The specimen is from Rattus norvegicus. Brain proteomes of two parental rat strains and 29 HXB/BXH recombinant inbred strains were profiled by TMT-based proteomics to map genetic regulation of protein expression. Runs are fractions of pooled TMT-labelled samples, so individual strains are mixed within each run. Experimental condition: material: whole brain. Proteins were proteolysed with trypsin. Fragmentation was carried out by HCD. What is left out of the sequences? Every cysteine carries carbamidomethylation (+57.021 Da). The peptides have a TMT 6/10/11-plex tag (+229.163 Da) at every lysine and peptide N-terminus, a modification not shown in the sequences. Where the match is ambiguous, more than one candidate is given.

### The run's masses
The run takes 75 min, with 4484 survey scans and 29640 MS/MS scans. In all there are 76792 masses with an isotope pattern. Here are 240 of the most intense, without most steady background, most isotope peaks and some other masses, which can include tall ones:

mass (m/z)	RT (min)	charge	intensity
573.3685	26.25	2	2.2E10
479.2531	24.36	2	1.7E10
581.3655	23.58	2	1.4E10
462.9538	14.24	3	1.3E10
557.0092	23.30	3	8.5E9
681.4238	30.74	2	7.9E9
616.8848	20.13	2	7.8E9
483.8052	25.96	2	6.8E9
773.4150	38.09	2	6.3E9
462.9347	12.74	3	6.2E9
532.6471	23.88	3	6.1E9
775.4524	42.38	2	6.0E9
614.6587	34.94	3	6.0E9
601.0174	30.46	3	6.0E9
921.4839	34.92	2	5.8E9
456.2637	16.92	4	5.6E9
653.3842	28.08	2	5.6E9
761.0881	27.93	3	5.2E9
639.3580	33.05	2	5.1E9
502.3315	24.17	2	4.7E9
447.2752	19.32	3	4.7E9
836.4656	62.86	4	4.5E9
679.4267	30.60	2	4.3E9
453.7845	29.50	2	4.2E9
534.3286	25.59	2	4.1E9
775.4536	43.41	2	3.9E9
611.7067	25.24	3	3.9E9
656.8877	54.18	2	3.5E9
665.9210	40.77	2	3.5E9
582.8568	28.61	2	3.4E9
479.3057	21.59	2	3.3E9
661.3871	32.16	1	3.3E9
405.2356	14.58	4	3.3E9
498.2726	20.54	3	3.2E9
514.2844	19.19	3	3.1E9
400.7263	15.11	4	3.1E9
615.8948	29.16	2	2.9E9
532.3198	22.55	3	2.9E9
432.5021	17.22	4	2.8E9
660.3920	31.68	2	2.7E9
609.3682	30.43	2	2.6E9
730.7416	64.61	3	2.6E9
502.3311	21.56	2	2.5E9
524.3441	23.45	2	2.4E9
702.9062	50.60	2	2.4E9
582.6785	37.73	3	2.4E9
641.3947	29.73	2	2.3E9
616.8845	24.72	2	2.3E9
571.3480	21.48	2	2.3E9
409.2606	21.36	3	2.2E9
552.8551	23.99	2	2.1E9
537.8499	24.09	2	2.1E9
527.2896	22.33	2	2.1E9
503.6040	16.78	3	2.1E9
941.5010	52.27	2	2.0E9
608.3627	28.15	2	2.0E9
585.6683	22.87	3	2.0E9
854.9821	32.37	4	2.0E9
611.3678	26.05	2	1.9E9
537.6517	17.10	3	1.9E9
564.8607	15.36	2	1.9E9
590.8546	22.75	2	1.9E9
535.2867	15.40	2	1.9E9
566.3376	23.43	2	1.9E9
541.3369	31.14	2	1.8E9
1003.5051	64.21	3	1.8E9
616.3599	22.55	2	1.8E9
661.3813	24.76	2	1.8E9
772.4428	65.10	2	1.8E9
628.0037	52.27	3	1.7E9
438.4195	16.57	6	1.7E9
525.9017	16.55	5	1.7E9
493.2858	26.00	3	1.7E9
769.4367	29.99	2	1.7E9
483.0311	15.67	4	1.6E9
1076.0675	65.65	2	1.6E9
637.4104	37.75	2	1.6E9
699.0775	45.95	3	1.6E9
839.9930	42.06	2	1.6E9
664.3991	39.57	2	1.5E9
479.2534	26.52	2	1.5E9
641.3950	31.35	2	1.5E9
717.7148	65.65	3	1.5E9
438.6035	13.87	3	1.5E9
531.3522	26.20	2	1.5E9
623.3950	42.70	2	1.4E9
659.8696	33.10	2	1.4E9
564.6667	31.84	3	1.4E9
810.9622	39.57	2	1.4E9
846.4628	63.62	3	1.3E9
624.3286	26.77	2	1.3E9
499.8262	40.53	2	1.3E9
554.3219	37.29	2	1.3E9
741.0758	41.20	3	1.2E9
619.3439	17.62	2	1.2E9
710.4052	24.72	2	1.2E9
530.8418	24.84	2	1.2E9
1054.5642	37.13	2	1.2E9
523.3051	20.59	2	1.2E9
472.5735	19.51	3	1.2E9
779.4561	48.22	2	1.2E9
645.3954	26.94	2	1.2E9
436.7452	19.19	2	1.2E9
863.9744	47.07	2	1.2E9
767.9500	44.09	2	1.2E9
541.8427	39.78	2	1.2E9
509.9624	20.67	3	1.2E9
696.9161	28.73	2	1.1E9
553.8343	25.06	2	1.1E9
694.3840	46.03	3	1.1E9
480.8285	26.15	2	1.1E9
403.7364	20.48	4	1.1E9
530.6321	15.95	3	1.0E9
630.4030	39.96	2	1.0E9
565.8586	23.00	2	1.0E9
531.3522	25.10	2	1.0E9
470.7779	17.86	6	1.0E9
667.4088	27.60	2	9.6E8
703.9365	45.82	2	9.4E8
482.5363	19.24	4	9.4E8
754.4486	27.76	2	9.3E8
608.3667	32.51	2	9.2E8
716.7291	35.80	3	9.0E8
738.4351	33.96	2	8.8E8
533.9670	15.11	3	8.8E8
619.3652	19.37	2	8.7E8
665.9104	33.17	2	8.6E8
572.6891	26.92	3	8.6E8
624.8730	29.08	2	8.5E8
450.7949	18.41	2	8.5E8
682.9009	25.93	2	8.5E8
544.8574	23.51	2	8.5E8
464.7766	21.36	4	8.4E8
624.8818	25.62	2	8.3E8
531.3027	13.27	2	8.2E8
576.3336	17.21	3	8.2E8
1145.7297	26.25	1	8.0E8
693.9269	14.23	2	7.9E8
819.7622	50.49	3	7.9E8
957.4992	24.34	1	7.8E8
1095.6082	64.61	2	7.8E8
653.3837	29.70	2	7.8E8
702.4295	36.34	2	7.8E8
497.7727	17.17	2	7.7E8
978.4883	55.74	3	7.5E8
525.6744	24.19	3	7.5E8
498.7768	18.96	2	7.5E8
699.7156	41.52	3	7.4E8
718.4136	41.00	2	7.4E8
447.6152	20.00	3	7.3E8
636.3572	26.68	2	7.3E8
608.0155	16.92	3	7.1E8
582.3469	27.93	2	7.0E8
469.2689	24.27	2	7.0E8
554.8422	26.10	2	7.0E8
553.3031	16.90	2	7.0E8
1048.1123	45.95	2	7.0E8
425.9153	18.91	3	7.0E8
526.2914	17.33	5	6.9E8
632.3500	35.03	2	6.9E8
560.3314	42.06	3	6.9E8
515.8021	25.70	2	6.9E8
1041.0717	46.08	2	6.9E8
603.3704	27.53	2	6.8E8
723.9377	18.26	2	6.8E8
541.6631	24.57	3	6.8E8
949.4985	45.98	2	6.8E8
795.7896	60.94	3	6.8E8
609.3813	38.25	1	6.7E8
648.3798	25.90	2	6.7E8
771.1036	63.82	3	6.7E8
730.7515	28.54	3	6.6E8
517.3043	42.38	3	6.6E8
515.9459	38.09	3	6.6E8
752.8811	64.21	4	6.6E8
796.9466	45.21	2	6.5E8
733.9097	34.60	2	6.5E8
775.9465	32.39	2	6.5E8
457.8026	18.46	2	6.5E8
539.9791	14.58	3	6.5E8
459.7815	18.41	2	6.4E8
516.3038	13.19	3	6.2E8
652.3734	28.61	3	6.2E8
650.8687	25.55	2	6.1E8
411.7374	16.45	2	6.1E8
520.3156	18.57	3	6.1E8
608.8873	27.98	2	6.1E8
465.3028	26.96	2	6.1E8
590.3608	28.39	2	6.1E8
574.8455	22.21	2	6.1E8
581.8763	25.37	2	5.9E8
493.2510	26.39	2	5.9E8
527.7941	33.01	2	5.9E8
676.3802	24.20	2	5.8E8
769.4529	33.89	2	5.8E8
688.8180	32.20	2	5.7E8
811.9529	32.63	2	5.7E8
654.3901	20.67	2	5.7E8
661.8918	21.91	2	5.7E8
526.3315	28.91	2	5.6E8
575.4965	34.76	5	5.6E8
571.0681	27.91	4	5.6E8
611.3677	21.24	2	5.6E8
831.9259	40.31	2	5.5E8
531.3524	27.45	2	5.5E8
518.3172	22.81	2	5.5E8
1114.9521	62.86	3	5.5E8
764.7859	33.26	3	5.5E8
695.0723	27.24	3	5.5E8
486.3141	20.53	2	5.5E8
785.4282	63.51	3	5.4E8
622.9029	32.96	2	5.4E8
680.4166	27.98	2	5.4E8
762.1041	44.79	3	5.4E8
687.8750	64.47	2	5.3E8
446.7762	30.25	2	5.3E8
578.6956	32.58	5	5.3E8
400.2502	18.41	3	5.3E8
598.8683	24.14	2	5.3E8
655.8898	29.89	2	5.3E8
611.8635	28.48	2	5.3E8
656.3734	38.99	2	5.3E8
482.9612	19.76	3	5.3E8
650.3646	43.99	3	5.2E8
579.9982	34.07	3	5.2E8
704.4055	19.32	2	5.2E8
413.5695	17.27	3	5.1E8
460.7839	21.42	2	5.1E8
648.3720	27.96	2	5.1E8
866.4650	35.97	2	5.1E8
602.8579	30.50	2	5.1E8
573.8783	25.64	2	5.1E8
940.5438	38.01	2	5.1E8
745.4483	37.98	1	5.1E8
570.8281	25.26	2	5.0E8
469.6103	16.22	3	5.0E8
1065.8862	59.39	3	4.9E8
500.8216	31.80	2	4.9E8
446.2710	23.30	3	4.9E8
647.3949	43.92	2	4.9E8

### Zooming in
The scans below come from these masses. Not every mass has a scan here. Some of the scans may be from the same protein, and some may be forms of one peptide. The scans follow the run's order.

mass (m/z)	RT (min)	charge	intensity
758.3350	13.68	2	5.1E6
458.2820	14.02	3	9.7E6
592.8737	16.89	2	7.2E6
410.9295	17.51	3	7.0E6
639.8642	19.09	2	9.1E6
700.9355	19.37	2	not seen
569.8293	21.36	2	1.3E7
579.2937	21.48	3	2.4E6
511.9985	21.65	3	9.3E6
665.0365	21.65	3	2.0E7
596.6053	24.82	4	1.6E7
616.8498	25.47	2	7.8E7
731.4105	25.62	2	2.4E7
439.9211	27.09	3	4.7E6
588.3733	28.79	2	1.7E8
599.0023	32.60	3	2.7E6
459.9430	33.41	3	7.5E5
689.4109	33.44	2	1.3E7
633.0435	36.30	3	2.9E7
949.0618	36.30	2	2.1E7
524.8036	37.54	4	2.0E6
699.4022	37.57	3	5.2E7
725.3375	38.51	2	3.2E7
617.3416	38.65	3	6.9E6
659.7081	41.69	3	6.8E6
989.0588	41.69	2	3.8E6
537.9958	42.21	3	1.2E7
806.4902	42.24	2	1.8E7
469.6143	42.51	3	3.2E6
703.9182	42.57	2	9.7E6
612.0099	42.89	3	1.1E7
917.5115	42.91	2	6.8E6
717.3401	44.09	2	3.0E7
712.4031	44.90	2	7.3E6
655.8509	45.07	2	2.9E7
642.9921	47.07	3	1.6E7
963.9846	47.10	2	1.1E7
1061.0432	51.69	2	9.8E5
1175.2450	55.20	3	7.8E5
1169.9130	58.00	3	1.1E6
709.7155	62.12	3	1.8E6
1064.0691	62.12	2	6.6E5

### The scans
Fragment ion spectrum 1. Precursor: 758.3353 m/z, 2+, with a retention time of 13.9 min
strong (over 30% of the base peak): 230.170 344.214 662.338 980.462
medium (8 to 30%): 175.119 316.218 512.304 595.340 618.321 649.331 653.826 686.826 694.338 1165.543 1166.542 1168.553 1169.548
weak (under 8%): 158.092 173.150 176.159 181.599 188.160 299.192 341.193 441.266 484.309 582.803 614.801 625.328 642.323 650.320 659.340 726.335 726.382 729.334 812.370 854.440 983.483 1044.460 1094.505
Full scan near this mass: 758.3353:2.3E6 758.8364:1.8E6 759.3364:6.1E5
Ion assignments: y1 175.119; b1 344.214; b2 441.266; b4 659.340; y1-17 158.092; b4-17 642.323; a1 316.218; prec-64^2+ 726.335; cleaved tag 230.170
Plausible peptides: {"NPSMM(+15.99)QEM(+15.99)MR": 0.40, "NPSMM(+15.99)QEMM(+15.99)R": 0.35, "NPSMMQEM(+15.99)M(+15.99)R": 0.10}
The peaks do not settle the modification site.

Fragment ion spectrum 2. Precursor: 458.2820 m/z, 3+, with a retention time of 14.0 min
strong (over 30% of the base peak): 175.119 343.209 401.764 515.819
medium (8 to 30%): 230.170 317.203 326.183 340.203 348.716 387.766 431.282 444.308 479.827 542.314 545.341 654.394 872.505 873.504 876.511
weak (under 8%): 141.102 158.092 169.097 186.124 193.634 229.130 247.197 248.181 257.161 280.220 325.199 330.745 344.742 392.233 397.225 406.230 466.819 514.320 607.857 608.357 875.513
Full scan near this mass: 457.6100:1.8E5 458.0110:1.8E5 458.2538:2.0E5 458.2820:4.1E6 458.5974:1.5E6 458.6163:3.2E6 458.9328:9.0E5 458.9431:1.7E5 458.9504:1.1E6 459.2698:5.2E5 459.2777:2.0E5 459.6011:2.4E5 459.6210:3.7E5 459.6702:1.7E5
Ion assignments: y1 175.119; y3 343.209; b2^2+ 344.742; b3^2+ 401.764; b5^2+ 515.819; y1-17 158.092; y2-17 229.130; y3-18 325.199; y3-17 326.183; int. PA-28 141.102; int. PA 169.097; cleaved tag 230.170
Plausible peptides: {"KTNIDPAR": 0.98}

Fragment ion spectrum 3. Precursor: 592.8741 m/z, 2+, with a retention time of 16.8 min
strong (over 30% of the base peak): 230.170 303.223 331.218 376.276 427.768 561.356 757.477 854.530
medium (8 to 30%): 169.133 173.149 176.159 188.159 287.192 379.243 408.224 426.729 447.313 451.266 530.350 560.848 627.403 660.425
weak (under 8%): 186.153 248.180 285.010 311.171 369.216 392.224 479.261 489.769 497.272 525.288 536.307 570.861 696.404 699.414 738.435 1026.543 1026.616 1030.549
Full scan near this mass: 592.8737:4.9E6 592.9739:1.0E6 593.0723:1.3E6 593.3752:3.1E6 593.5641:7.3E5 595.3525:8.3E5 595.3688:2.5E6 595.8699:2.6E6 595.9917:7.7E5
Ion assignments: y1 376.276; y2 447.313; y3 561.356; y4 660.425; y5 757.477; y5^2+ 379.243; y6 854.530; y6^2+ 427.768; b1 331.218; b5 738.435; a1 303.223; int. PVN 311.171; int. PPVN 408.224; int. PPVNA 479.261; cleaved tag 230.170
Plausible peptides: {"TPPVNAK": 0.99}

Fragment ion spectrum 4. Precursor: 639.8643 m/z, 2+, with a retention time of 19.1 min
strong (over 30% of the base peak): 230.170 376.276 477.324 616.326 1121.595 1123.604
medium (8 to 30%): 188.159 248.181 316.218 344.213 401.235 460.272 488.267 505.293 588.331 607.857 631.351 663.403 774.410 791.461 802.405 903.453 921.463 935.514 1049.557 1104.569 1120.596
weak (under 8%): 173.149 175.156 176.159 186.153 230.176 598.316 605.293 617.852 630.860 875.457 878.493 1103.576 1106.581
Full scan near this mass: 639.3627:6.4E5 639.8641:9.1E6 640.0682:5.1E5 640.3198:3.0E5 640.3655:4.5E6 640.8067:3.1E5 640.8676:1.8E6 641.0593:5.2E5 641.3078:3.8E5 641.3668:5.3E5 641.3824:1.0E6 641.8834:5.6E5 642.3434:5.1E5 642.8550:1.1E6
Ion assignments: y1 376.276; y2 477.324; y3 663.403; y4 791.461; y5 878.493; y6 935.514; b1 344.213; b2 401.235; b3 488.267; b4 616.326; b5 802.405; b6 903.453; b4-18 598.316; a1 316.218; a3 460.272; a4 588.331; a5 774.410; a6 875.457; prec-18^2+ 630.860; prec-17^2+ 631.351; cleaved tag 230.170
Plausible peptides: {"NGSQWTK": 0.99}

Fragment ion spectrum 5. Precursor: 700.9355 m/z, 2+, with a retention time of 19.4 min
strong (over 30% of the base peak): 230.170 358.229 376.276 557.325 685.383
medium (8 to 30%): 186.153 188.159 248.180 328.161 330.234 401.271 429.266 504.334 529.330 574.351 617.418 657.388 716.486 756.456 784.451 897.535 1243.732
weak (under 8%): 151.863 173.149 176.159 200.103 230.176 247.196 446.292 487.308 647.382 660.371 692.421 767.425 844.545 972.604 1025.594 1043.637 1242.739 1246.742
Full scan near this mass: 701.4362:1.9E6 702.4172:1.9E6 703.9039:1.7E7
Ion assignments: y1 376.276; y2 504.334; y3 617.418; y4 716.486; y5 844.545; y6 972.604; y7 1043.637; b1 358.229; b2 429.266; b3 557.325; b4 685.383; b5 784.451; b6 897.535; b7 1025.594; y2-17 487.308; b5-17 767.425; a1 330.234; a2 401.271; a3 529.330; a4 657.388; a5 756.456; prec-17^2+ 692.421; int. AQ 200.103; int. AQQ 328.161; cleaved tag 230.170
Plausible peptides: {"QAQQVIQK": 0.99}

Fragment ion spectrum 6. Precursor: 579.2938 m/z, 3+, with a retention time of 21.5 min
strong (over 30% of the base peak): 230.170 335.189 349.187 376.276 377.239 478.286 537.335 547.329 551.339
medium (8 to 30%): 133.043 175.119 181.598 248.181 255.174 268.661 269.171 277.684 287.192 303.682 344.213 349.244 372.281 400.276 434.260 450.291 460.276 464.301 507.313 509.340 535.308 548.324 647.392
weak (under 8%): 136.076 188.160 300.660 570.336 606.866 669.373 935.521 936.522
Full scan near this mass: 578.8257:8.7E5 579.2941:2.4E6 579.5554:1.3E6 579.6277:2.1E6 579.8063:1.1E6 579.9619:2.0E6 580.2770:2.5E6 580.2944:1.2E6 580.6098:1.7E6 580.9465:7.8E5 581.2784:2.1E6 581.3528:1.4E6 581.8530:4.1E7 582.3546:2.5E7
Ion assignments: y1 376.276; y3 548.324; y4 647.392; b1 287.192; b2 400.276; b3 537.335; b3^2+ 269.171; b4^2+ 349.187; a2 372.281; a3 509.340; imm. C(cam) 133.043; cleaved tag 230.170
Plausible peptides: {"GLHCMCTVGDK": 0.99}

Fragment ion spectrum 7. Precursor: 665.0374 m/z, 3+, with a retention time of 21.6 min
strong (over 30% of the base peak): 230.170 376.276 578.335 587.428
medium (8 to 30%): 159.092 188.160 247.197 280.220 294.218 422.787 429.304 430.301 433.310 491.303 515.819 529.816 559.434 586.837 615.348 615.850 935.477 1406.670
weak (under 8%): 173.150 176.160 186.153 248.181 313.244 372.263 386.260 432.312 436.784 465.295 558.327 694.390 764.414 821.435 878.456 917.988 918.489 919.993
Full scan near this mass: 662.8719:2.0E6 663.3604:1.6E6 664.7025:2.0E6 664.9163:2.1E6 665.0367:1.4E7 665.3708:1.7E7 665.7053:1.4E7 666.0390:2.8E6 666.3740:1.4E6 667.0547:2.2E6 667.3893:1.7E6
Ion assignments: y1 376.276; y2 491.303; y3 578.335; y4 764.414; y5 821.435; y6 878.456; y7 935.477; y12 1406.670; b1 587.428; b1^2+ 294.218; b3^2+ 386.260; b4^2+ 436.784; b5^2+ 465.295; b6^2+ 529.816; b7^2+ 558.327; b8^2+ 586.837; b9^2+ 615.348; a1 559.434; imm. W 159.092; cleaved tag 230.170; b9^2+ 13C 615.850
Plausible peptides: {"KPSTGEGGGWSDK": 0.99}

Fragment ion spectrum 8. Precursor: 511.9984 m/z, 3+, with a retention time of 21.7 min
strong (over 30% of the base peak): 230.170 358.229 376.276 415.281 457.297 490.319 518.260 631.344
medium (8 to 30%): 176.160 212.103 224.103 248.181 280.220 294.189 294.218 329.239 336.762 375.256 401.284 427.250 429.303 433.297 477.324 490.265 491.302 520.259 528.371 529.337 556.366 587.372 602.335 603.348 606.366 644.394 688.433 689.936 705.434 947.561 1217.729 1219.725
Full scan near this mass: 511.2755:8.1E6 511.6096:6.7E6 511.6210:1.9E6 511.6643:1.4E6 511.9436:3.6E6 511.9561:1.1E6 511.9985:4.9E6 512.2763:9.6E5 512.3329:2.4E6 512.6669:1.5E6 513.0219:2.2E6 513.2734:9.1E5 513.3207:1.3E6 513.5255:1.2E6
Ion assignments: y1 376.276; y2 477.324; y3 606.366; y4 705.434; y6 947.561; b1^2+ 294.218; b3^2+ 415.281; b5^2+ 529.337; cleaved tag 230.170
Plausible peptides: {"KIEVETK": 0.99}

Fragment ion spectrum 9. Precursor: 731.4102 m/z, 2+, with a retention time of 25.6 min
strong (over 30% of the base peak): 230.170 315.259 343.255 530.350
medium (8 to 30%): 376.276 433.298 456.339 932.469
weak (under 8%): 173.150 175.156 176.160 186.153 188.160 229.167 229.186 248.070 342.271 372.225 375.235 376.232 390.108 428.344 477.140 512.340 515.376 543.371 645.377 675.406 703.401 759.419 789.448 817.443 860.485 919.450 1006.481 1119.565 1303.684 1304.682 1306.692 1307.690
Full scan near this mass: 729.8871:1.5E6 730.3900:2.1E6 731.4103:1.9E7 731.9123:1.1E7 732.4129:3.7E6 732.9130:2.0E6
Ion assignments: y1 376.276; y2 433.298; y3 530.350; y4 645.377; y5 759.419; y6 919.450; y7 1006.481; y8 1119.565; b1 343.255; b2 456.339; b3 543.371; b4 703.401; b5 817.443; b6 932.469; y3-18 512.340; a1 315.259; a2 428.344; a3 515.376; a4 675.406; a5 789.448; int. SC 248.070; int. CND 390.108; int. SCND 477.140; cleaved tag 230.170
Plausible peptides: {"ILSCNDPGK": 0.99}

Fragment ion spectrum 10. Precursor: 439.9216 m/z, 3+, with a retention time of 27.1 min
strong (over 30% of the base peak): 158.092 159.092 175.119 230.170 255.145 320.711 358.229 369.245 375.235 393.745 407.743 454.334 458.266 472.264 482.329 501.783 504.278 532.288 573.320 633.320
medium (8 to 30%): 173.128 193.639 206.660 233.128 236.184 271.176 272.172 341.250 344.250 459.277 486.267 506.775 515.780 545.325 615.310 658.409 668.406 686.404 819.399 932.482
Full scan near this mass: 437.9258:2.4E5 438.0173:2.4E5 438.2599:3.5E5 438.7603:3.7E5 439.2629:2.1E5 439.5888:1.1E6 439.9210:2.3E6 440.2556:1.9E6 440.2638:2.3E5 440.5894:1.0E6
Ion assignments: y1 175.119; y3 375.235; y4 504.278; y5 633.320; y6 819.399; y7 932.482; b1^2+ 193.639; b4^2+ 407.743; b5^2+ 472.264; b6^2+ 515.780; y1-17 158.092; y2-17 271.176; y4-18 486.267; y5-18 615.310; b2-17 482.329; b3-17 668.406; b6-18^2+ 506.775; imm. W 159.092; cleaved tag 230.170
Plausible peptides: {"RLWEESLR": 0.99}

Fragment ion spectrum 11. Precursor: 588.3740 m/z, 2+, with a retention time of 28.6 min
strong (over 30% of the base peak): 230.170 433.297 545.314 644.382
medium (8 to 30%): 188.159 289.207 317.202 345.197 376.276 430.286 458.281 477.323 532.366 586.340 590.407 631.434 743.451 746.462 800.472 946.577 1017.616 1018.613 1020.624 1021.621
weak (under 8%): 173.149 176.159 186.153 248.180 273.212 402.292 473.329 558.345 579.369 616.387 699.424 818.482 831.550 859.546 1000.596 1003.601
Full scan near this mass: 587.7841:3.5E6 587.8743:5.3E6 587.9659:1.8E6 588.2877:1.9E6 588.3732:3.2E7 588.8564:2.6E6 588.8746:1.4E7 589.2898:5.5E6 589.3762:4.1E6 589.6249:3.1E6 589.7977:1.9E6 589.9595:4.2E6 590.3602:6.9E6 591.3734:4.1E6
Ion assignments: y1 376.276; y2 433.297; y3 532.366; y4 631.434; y5 746.462; y6 859.546; b1 317.202; b2 430.286; b3 545.314; b4 644.382; b5 743.451; b6 800.472; a1 289.207; a2 402.292; a4 616.387; prec-18^2+ 579.369; cleaved tag 230.170
Plausible peptides: {"SLDVVGK": 0.99}

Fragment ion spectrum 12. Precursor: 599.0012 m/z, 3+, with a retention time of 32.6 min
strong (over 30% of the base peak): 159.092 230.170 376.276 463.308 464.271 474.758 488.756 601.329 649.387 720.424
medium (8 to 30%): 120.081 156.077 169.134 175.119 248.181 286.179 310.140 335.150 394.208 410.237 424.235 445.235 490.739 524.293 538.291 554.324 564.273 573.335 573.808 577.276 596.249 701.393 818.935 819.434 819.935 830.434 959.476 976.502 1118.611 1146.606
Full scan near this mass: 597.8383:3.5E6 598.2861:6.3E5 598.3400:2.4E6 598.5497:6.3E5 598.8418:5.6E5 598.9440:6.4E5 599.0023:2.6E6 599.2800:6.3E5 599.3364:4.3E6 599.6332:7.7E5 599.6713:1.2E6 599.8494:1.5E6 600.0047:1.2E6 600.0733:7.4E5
Ion assignments: y1 376.276; y2 463.308; y3 649.387; y4 720.424; b3^2+ 286.179; b5^2+ 424.235; b6 976.502; b6^2+ 488.756; b7^2+ 538.291; b8 1146.606; b8^2+ 573.808; b3-17 554.324; b4-17 701.393; b5-17 830.434; b6-17 959.476; a8 1118.611; imm. F 120.081; imm. W 159.092; cleaved tag 230.170
Plausible peptides: {"ANRFEEVAWSK": 0.99}

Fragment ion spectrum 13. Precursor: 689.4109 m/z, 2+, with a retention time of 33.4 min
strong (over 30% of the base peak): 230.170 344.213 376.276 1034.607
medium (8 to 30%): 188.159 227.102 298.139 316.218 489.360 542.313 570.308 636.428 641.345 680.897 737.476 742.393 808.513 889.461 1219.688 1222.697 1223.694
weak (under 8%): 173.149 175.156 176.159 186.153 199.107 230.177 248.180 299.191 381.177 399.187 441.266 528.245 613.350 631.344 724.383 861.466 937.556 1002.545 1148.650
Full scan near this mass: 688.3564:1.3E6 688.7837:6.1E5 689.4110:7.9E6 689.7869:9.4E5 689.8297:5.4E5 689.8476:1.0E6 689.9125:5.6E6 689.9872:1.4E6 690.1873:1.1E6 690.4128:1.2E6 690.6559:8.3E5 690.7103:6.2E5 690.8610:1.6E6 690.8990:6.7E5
Ion assignments: y1 376.276; y2 489.360; y3 636.428; y4 737.476; y5 808.513; y6 937.556; y7 1034.607; b1 344.213; b2 441.266; b3 570.308; b4 641.345; b5 742.393; b6 889.461; b7 1002.545; b5-18 724.383; a1 316.218; a3 542.313; a4 613.350; a6 861.466; prec-17^2+ 680.897; int. PE-28 199.107; int. PE 227.102; int. PEA 298.139; int. PEAT 399.187; cleaved tag 230.170
Plausible peptides: {"NPEATFLK": 0.99}

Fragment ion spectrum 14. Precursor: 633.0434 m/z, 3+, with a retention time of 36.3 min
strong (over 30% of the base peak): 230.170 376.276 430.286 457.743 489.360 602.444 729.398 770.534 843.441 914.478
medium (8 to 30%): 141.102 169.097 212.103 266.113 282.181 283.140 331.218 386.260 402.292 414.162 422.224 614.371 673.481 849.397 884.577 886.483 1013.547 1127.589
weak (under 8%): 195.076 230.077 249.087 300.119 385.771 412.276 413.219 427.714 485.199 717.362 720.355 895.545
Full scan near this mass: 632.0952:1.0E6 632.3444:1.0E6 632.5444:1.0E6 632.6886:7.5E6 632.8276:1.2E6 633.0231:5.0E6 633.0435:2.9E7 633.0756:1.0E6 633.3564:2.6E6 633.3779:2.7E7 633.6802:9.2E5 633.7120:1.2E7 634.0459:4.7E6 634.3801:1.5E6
Ion assignments: y1 376.276; y2 489.360; y3 602.444; y4 673.481; y5 770.534; y5^2+ 385.771; y6 884.577; b1 331.218; b2 430.286; b4 614.371; b5 729.398; b6 843.441; b7 914.478; b8 1013.547; b9 1127.589; b2-18 412.276; a2 402.292; a7 886.483; int. PA-28 141.102; int. PA 169.097; int. NP 212.103; int. DN 230.077; int. PAI 282.181; int. NPA 283.140; int. PSD 300.119; int. PSDN 414.162; int. PSDNA 485.199; cleaved tag 230.170
Plausible peptides: {"TVPSDNAVNPAILK": 0.99}

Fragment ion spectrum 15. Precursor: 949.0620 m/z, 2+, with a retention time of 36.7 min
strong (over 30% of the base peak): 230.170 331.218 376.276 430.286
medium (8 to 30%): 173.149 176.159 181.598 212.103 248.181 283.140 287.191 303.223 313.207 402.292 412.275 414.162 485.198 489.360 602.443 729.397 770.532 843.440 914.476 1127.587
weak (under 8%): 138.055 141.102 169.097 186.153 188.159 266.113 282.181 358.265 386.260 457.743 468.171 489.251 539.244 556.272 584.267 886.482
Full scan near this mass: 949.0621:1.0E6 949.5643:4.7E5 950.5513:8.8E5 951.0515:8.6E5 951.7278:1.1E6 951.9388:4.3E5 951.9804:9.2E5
Same neutral mass as scan 14, in a different charge state and at about the same time. Shared peaks include that scan's b5, b6, b7, b9, y1, y2, y3 and y5.
Ion assignments: y1 376.276; y2 489.360; y3 602.443; y5 770.532; b1 331.218; b2 430.286; b5 729.397; b6 843.440; b7 914.476; b9 1127.587; y1-18 358.265; b2-18 412.275; a1 303.223; a2 402.292; a7 886.482; int. PA-28 141.102; int. PA 169.097; int. NP 212.103; int. PAI 282.181; int. NPA 283.140; int. PSDN 414.162; int. PSDNA 485.198; int. PSDNAV 584.267; cleaved tag 230.170
Plausible peptides: {"TVPSDNAVNPAILK": 0.99}

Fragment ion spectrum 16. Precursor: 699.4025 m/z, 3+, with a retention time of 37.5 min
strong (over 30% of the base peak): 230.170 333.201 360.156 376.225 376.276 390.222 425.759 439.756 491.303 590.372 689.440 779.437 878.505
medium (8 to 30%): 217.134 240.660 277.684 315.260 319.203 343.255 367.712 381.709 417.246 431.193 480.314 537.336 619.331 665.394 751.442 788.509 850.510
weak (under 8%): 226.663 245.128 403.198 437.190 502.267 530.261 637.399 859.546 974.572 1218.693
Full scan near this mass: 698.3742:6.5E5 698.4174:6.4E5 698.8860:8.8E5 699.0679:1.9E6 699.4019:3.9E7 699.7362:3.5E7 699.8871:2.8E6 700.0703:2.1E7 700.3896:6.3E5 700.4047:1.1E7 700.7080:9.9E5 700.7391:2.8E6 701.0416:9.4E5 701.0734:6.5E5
Ion assignments: y1 376.276; y2 491.303; y3 590.372; y4 689.440; y5 788.509; y6 859.546; y7 974.572; y9 1218.693; b1 343.255; b2 480.314; b2^2+ 240.660; b3 537.336; b4 665.394; b4^2+ 333.201; b5 779.437; b5^2+ 390.222; b6 878.505; b6^2+ 439.756; b9^2+ 619.331; b5-17^2+ 381.709; a1 315.260; a4 637.399; a5 751.442; a6 850.510; int. PF-28 217.134; int. PF 245.128; int. PFD 360.156; int. PFDA 431.193; int. HGQN 437.190; int. PFDAV 530.261; cleaved tag 230.170
Plausible peptides: {"IHGQNVPFDAVVVDK": 0.99}

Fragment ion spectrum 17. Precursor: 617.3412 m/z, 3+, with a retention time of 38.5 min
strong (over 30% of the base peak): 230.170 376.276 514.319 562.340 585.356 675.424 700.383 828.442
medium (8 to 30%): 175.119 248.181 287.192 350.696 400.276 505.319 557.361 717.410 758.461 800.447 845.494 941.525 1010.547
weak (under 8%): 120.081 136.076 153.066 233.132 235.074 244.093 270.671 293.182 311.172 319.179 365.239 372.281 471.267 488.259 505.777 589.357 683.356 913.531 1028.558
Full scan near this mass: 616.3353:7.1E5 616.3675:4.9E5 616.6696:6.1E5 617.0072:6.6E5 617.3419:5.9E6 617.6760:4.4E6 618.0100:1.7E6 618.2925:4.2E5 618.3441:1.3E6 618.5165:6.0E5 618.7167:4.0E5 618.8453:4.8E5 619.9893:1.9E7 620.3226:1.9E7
Ion assignments: y1 376.276; y2 505.319; y3 562.340; y4 675.424; b1 287.192; b2 400.276; b3 514.319; b4 585.356; b5 700.383; b6 828.442; b7 941.525; b8 1028.558; y5-64 758.461; y6-64 845.494; b5-17 683.356; b8-18 1010.547; a2 372.281; a4 557.361; a6 800.447; a7 913.531; int. SM(+15.99) 235.074; int. DQ 244.093; cleaved tag 230.170
Plausible peptides: {"GLNADQLSM(+15.99)LGEK": 0.99}

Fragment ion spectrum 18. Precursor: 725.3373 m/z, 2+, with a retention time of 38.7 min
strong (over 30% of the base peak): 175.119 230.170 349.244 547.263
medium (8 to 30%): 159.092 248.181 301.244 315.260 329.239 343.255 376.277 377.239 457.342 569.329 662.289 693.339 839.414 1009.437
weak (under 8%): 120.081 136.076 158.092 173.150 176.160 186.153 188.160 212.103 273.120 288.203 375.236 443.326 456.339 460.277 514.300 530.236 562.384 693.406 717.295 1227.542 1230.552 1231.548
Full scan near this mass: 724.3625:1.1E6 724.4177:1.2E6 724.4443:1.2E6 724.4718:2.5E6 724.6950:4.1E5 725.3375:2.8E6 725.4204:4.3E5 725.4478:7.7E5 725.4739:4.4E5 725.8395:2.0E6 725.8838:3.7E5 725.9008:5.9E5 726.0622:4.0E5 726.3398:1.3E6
Ion assignments: y1 175.119; y4 547.263; y5 662.289; b1 377.239; y1-17 158.092; y2-17 273.120; y4-17 530.236; y8-64 1009.437; b2-64 460.277; b5-64 839.414; a1 349.244; prec-64^2+ 693.339; imm. F 120.081; imm. Y 136.076; imm. W 159.092; cleaved tag 230.170
Plausible peptides: {"FM(+15.99)YTDWADR": 0.99}

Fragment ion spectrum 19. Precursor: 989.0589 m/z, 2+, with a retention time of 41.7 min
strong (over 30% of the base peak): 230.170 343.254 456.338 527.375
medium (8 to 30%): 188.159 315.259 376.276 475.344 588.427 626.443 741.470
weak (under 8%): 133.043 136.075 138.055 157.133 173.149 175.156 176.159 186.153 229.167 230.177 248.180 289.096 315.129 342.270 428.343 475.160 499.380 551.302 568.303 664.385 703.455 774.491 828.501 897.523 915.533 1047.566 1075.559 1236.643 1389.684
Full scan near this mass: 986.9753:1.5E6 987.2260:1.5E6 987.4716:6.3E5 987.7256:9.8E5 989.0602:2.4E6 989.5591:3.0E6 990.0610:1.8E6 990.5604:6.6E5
Ion assignments: y1 376.276; y2 475.344; y3 588.427; y4 703.455; y5 774.491; y9 1236.643; b1 343.254; b2 456.338; b3 527.375; b4 626.443; b5 741.470; b6 828.501; b7 915.533; b8 1075.559; b11 1389.684; b7-18 897.523; a1 315.259; a2 428.343; a3 499.380; a8 1047.566; int. CQ 289.096; int. QAD 315.129; int. CQAD 475.160; imm. C(cam) 133.043; cleaved tag 230.170
Plausible peptides: {"ILAVDSSCQADLVK": 0.99}

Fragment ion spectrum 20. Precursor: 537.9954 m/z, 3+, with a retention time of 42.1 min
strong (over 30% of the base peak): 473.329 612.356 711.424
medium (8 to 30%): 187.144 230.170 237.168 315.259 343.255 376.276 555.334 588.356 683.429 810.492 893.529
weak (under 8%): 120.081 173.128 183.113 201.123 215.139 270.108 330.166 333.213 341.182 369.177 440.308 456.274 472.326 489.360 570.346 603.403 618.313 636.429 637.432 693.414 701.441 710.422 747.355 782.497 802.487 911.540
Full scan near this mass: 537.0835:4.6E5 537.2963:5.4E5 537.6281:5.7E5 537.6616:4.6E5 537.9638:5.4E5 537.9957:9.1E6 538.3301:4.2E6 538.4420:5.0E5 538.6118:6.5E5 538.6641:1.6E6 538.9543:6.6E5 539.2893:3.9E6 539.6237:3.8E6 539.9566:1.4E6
Ion assignments: y1 376.276; y2 473.329; y2^2+ 237.168; y3 588.356; y4 701.441; y5 802.487; b1 343.255; b2 440.308; b3 555.334; b4 612.356; b5 711.424; b6 810.492; b7 911.540; y3-18 570.346; y4-18 683.429; b5-18 693.414; b7-18 893.529; a1 315.259; a6 782.497; int. VT-28 173.128; int. VT-18 183.113; int. TL-28 187.144; int. VT 201.123; int. TL 215.139; int. PDG 270.108; int. TLD 330.166; int. PDGV 369.177; cleaved tag 230.170
Plausible peptides: {"IPDGVVTLDPK": 0.99}

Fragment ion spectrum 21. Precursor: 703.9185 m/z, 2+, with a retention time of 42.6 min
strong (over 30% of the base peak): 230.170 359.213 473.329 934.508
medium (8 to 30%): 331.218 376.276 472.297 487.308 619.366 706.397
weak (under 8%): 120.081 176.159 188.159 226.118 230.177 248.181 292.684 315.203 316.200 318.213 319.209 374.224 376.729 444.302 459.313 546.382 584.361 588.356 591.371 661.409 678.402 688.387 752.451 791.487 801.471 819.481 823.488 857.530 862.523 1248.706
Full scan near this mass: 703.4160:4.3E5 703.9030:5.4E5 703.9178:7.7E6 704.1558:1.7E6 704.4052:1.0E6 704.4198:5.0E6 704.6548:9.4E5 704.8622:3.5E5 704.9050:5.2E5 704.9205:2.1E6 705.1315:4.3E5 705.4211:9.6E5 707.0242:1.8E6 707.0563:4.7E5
Ion assignments: y1 376.276; y2 473.329; y3 588.356; b1 359.213; b2 472.297; b3 619.366; b4 706.397; b5 819.481; b6 934.508; b4-18 688.387; b5-18 801.471; a1 331.218; a2 444.302; a3 591.371; a4 678.402; a5 791.487; imm. F 120.081; cleaved tag 230.170
Plausible peptides: {"ELFSIDPK": 0.99}

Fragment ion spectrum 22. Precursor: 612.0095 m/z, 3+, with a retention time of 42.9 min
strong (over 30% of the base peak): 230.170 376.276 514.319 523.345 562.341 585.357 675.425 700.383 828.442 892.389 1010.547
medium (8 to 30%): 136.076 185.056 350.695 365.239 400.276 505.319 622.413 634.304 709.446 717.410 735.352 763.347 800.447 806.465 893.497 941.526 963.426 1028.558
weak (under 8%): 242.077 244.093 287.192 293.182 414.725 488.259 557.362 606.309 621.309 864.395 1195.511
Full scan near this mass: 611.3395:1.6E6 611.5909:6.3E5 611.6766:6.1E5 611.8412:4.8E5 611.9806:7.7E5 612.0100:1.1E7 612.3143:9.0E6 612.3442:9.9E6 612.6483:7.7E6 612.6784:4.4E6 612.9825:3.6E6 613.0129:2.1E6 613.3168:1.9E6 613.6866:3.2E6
Compared with scan 17, the neutral mass is about 16.00 Da lighter. The peaks in common include that scan's b5, b6, b7, b8, y1, y2, y3 and y4.
Ion assignments: y1 376.276; y2 505.319; y3 562.341; y4 675.425; y5 806.465; y6 893.497; b1 287.192; b2 400.276; b3 514.319; b4 585.357; b5 700.383; b6 828.442; b7 941.526; b8 1028.558; b8-18 1010.547; a4 557.362; a6 800.447; int. DQ 244.093; cleaved tag 230.170
Plausible peptides: {"GLNADQLSMLGEK": 0.99}

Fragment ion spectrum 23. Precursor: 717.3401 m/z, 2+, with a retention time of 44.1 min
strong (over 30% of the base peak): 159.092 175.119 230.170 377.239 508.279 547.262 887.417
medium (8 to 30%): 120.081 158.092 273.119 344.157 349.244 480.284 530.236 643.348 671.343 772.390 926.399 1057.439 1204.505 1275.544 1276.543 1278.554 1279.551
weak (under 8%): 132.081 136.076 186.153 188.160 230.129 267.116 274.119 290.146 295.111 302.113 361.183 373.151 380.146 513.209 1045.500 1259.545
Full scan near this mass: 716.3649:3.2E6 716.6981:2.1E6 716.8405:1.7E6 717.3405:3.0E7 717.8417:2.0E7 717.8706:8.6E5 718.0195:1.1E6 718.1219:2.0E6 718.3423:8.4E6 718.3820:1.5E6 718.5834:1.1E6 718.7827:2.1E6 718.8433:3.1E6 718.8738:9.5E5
Compared with scan 18, the neutral mass is about 15.99 Da lighter. The peaks in common include scan 18's b1, y1 and y4.
Ion assignments: y1 175.119; y2 290.146; y3 361.183; y4 547.262; y7 926.399; y8 1057.439; b1 377.239; b2 508.279; b3 671.343; b4 772.390; b5 887.417; y1-17 158.092; y2-17 273.119; y3-17 344.157; y4-17 530.236; a1 349.244; a2 480.284; a3 643.348; int. MY-28 267.116; int. DW-28 274.119; int. MY 295.111; int. DW 302.113; int. DWA 373.151; int. YTD 380.146; imm. F 120.081; imm. Y 136.076; imm. W 159.092; cleaved tag 230.170
Plausible peptides: {"FMYTDWADR": 0.99}

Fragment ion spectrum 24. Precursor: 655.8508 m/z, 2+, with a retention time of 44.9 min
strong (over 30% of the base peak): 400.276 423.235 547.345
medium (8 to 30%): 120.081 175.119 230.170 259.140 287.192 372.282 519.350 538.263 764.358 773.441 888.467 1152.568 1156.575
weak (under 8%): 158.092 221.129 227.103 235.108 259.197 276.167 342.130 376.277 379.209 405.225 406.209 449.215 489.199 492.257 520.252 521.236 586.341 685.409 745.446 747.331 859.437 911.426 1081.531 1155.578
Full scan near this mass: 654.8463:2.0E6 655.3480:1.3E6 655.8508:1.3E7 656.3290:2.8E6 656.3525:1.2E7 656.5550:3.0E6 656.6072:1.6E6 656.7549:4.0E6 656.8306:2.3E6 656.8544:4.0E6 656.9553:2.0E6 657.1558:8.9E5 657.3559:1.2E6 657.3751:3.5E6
Ion assignments: y1 175.119; y2 276.167; y3 423.235; y4 538.263; b5 773.441; b6 888.467; y1-17 158.092; y2-17 259.140; y3-18 405.225; y3-17 406.209; y4-18 520.252; y4-17 521.236; a5 745.446; imm. F 120.081; cleaved tag 230.170
Plausible peptides: {"ADIMIDFTR": 0.60}

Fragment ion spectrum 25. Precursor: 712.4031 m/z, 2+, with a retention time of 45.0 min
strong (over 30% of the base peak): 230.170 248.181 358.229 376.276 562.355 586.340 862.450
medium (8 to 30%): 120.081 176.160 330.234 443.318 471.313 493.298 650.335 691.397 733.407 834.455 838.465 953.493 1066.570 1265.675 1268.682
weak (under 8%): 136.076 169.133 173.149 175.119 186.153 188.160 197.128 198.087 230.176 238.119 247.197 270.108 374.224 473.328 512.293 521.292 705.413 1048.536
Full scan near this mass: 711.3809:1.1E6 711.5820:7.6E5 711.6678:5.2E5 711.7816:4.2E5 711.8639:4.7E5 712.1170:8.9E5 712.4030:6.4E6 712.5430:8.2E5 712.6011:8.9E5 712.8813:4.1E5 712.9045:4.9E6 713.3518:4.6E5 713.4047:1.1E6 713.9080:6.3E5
Ion assignments: y1 376.276; y2 562.355; y3 691.397; y4 838.465; y5 953.493; y6 1066.570; b1 358.229; b2 471.313; b3 586.340; b4 733.407; b5 862.450; b6 1048.536; a1 330.234; a2 443.318; a4 705.413; a5 834.455; imm. F 120.081; cleaved tag 230.170
Plausible peptides: {"QLDFEWK": 0.99}

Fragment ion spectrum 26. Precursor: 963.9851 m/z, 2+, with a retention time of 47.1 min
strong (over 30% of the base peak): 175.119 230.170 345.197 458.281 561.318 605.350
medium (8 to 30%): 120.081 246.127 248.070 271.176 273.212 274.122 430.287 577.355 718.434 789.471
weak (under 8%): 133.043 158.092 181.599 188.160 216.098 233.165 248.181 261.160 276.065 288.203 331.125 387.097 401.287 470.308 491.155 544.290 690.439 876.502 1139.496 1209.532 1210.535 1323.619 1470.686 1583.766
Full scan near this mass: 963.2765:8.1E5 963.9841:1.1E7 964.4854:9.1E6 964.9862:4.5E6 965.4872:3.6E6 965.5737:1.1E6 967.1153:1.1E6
Ion assignments: y1 175.119; y2 288.203; y3 401.287; y4 561.318; y10 1209.532; b1 345.197; b2 458.281; b3 605.350; b4 718.434; b5 789.471; b6 876.502; y1-17 158.092; y2-17 271.176; y4-17 544.290; a2 430.287; a3 577.355; a4 690.439; int. SQ 216.098; int. LF-28 233.165; int. CL-28 246.127; int. SC 248.070; int. LF 261.160; int. CL 274.122; int. DC 276.065; int. SQD 331.125; int. CSQD 491.155; imm. F 120.081; imm. C(cam) 133.043; cleaved tag 230.170; y10 13C 1210.535
Plausible peptides: {"DLFLASCSQDCLIR": 0.99}

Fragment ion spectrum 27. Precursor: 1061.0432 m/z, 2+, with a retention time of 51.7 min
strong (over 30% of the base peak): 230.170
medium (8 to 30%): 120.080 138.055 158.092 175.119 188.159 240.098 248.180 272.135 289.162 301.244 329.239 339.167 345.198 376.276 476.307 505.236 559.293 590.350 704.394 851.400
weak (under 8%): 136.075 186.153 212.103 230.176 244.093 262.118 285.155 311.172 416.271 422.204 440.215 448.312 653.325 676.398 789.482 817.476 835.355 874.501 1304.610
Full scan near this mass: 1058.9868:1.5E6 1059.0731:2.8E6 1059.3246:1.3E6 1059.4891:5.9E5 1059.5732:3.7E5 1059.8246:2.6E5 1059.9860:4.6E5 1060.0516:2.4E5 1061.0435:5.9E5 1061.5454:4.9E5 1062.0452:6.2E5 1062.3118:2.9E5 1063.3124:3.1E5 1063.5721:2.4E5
Ion assignments: y1 175.119; y2 289.162; y4 505.236; y8 835.355; y13 1304.610; b1 329.239; b2 476.307; b3 590.350; b4 704.394; b5 817.476; b6 874.501; y1-17 158.092; y2-17 272.135; a1 301.244; a2 448.312; a4 676.398; a5 789.482; int. EN 244.093; int. FN 262.118; int. NIG 285.155; imm. F 120.080; cleaved tag 230.170
Plausible peptides: {"VFNNIGADLLSGGESENR": 0.99}

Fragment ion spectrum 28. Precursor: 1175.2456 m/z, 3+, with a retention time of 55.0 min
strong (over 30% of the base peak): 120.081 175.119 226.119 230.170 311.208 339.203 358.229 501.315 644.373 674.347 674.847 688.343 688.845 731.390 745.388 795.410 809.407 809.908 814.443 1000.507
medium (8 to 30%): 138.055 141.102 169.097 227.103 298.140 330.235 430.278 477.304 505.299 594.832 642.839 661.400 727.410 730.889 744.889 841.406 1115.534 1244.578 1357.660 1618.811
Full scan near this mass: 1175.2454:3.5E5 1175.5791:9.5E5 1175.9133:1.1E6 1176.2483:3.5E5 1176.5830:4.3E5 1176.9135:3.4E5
Ion assignments: y1 175.119; y4 430.278; y5 501.315; y7 727.410; y8 814.443; y10 1000.507; y11 1115.534; y12 1244.578; y13 1357.660; b1 358.229; b2 505.299; b3 661.400; b12^2+ 841.406; b3-17 644.373; a1 330.235; a2 477.304; int. PAG 226.119; int. PEA 298.140; int. PAGL 339.203; imm. F 120.081; cleaved tag 230.170
Plausible peptides: {"QFRPPM(+15.99)GGYCLEFPAGLIEDGESPEAAALR": 0.90}

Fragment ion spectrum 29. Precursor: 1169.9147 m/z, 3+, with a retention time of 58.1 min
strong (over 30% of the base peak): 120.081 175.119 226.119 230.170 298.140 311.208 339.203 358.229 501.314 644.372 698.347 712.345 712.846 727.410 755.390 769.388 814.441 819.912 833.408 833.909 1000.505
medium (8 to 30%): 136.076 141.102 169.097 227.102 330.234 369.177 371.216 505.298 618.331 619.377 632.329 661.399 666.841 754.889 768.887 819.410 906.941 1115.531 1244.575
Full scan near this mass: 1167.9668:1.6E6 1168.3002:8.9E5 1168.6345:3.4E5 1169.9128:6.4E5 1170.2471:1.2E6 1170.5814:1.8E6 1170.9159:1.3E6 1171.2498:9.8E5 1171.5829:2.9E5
Compared with scan 28, the neutral mass is about 15.99 Da lighter. The peaks in common include scan 28's b3, y1, y5, y7, y8, y10, y11 and y12. Moved by the same mass, divided by the ion's charge: that scan's b12^2+ to 833.408.
Ion assignments: y1 175.119; y5 501.314; y7 727.410; y8 814.441; y10 1000.505; y11 1115.531; y12 1244.575; b1 358.229; b2 505.298; b3 661.399; b9^2+ 632.329; b10^2+ 712.345; b11^2+ 768.887; b12^2+ 833.408; b13^2+ 906.941; b3-17 644.372; b4-17^2+ 371.216; a1 330.234; int. PA-28 141.102; int. PA 169.097; int. PAG 226.119; int. PE 227.102; int. PEA 298.140; int. PAGL 339.203; int. PEAA 369.177; imm. F 120.081; imm. Y 136.076; cleaved tag 230.170; b10^2+ 13C 712.846; b11^2+ 13C 769.388; b12^2+ 13C 833.909
Plausible peptides: {"QFRPPMGGYCLEFPAGLIEDGESPEAAALR": 0.99}

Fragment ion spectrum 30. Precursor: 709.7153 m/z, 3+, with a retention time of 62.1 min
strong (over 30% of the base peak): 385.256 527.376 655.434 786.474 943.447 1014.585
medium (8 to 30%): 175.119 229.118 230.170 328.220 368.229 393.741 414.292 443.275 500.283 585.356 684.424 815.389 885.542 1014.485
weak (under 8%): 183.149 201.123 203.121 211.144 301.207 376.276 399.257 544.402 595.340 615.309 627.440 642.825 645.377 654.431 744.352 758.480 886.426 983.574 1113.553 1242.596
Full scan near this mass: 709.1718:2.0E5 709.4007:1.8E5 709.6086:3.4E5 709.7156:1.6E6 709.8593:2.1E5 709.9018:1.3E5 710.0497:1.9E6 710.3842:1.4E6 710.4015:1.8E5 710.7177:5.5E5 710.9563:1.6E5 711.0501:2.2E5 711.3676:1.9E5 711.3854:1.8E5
Ion assignments: y1 175.119; y3 385.256; y4 500.283; y5 615.309; y6 744.352; y7 815.389; y8 886.426; y9 943.447; y10 1014.485; y11 1113.553; y12 1242.596; b1 301.207; b2 414.292; b3 527.376; b4 655.434; b5 786.474; b6 885.542; b7 1014.585; y3-17 368.229; a4 627.440; a5 758.480; int. PL-28 183.149; int. VE-28 201.123; int. PL 211.144; int. VE 229.118; cleaved tag 230.170
Plausible peptides: {"ALLQMVEVAGAAEDDPLR": 0.99}

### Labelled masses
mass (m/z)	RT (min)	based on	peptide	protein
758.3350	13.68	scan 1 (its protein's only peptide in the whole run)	NPSMM(+15.99)QEM(+15.99)MR (site uncertain)	Ubqln3 (rests on one peptide)
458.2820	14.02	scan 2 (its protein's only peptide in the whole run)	KTNIDPAR	Cep76 (rests on one peptide)
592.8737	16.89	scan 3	TPPVNAK	Cracd
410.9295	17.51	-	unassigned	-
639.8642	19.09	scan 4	NGSQWTK	Arpc1a
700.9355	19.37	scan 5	QAQQVIQK	Rptor
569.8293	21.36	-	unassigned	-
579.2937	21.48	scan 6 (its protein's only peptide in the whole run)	GLHCMCTVGDK	Klhl9 (rests on one peptide)
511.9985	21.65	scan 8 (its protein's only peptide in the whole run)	KIEVETK	Ascc1 (rests on one peptide)
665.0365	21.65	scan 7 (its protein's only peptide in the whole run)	KPSTGEGGGWSDK	Cd99l4 (rests on one peptide)
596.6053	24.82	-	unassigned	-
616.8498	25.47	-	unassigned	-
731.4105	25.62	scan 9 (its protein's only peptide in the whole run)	ILSCNDPGK	Tbc1d24 (rests on one peptide)
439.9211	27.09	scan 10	RLWEESLR	Cracd
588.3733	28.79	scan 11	SLDVVGK	Prkaa2 (or a close relative)
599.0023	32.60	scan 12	ANRFEEVAWSK	Nlgn3
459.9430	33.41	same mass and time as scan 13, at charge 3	NPEATFLK	Cracd
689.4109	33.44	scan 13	NPEATFLK	Cracd
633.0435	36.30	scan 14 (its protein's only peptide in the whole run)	TVPSDNAVNPAILK	Gabbr2 (rests on one peptide)
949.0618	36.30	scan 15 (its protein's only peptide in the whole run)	TVPSDNAVNPAILK	Gabbr2 (rests on one peptide)
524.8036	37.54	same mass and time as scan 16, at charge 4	IHGQNVPFDAVVVDK	Clstn1
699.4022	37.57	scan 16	IHGQNVPFDAVVVDK	Clstn1
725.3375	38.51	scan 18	FM(+15.99)YTDWADR	Nlgn3 (or a close relative)
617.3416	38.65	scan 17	GLNADQLSM(+15.99)LGEK	Stat1
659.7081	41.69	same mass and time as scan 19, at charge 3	ILAVDSSCQADLVK	Rptor
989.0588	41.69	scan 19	ILAVDSSCQADLVK	Rptor
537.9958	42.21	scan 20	IPDGVVTLDPK	Clstn1
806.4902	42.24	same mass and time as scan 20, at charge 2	IPDGVVTLDPK	Clstn1
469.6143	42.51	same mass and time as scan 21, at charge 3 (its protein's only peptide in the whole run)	ELFSIDPK	Pcdh17 (rests on one peptide)
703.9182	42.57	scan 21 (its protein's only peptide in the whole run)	ELFSIDPK	Pcdh17 (rests on one peptide)
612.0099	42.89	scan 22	GLNADQLSMLGEK	Stat1
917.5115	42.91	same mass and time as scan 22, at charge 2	GLNADQLSMLGEK	Stat1
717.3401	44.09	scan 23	FMYTDWADR	Nlgn3 (or a close relative)
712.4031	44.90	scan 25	QLDFEWK	Prkaa2
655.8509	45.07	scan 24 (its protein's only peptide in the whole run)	ADIMIDFTR (uncertain)	Mmp11, if the peptide is right (rests on one peptide)
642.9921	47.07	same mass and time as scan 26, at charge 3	DLFLASCSQDCLIR	Elp2
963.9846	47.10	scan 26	DLFLASCSQDCLIR	Elp2
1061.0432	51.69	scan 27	VFNNIGADLLSGGESENR	Scyl2
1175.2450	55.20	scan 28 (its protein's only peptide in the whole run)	QFRPPM(+15.99)GGYCLEFPAGLIEDGESPEAAALR	Nudt5 (rests on one peptide)
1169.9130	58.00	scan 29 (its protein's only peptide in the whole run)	QFRPPMGGYCLEFPAGLIEDGESPEAAALR	Nudt5 (rests on one peptide)
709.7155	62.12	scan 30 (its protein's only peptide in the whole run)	ALLQMVEVAGAAEDDPLR	Slc4a2 (rests on one peptide)
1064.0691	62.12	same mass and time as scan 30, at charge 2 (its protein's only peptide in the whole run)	ALLQMVEVAGAAEDDPLR	Slc4a2 (rests on one peptide)

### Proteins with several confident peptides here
- Scans 3, 10 and 13: 3 peptides of Capping protein inhibiting regulator of actin dynamics (Cracd, A0ABK0LCY4). These scans cover residues 265-272, 817-823 and 995-1002 of its 1336 residues.
- Scans 5 and 19: 2 peptides of Regulatory associated protein of MTOR, complex 1 (Rptor, D3ZDU2). These scans cover residues 516-529 and 1019-1026 of its 1353 residues.
- Scans 11 and 25: 2 peptides of 5'-AMP-activated protein kinase catalytic subunit alpha-2 (Prkaa2, Q09137). These scans cover residues 54-60 and 425-431 of its 552 residues. 1 of the peptides could also come from a close relative.
- Scans 12, 18 and 23: 2 peptides of Neuroligin-3 (Nlgn3, Q62889). These scans cover residues 456-464 and 585-595 of its 848 residues. 1 of the peptides could also come from a close relative.
- Scans 16 and 20: 2 peptides of Calsyntenin-1 (Clstn1, Q6Q0N0). These scans cover residues 79-93 and 363-373 of its 952 residues.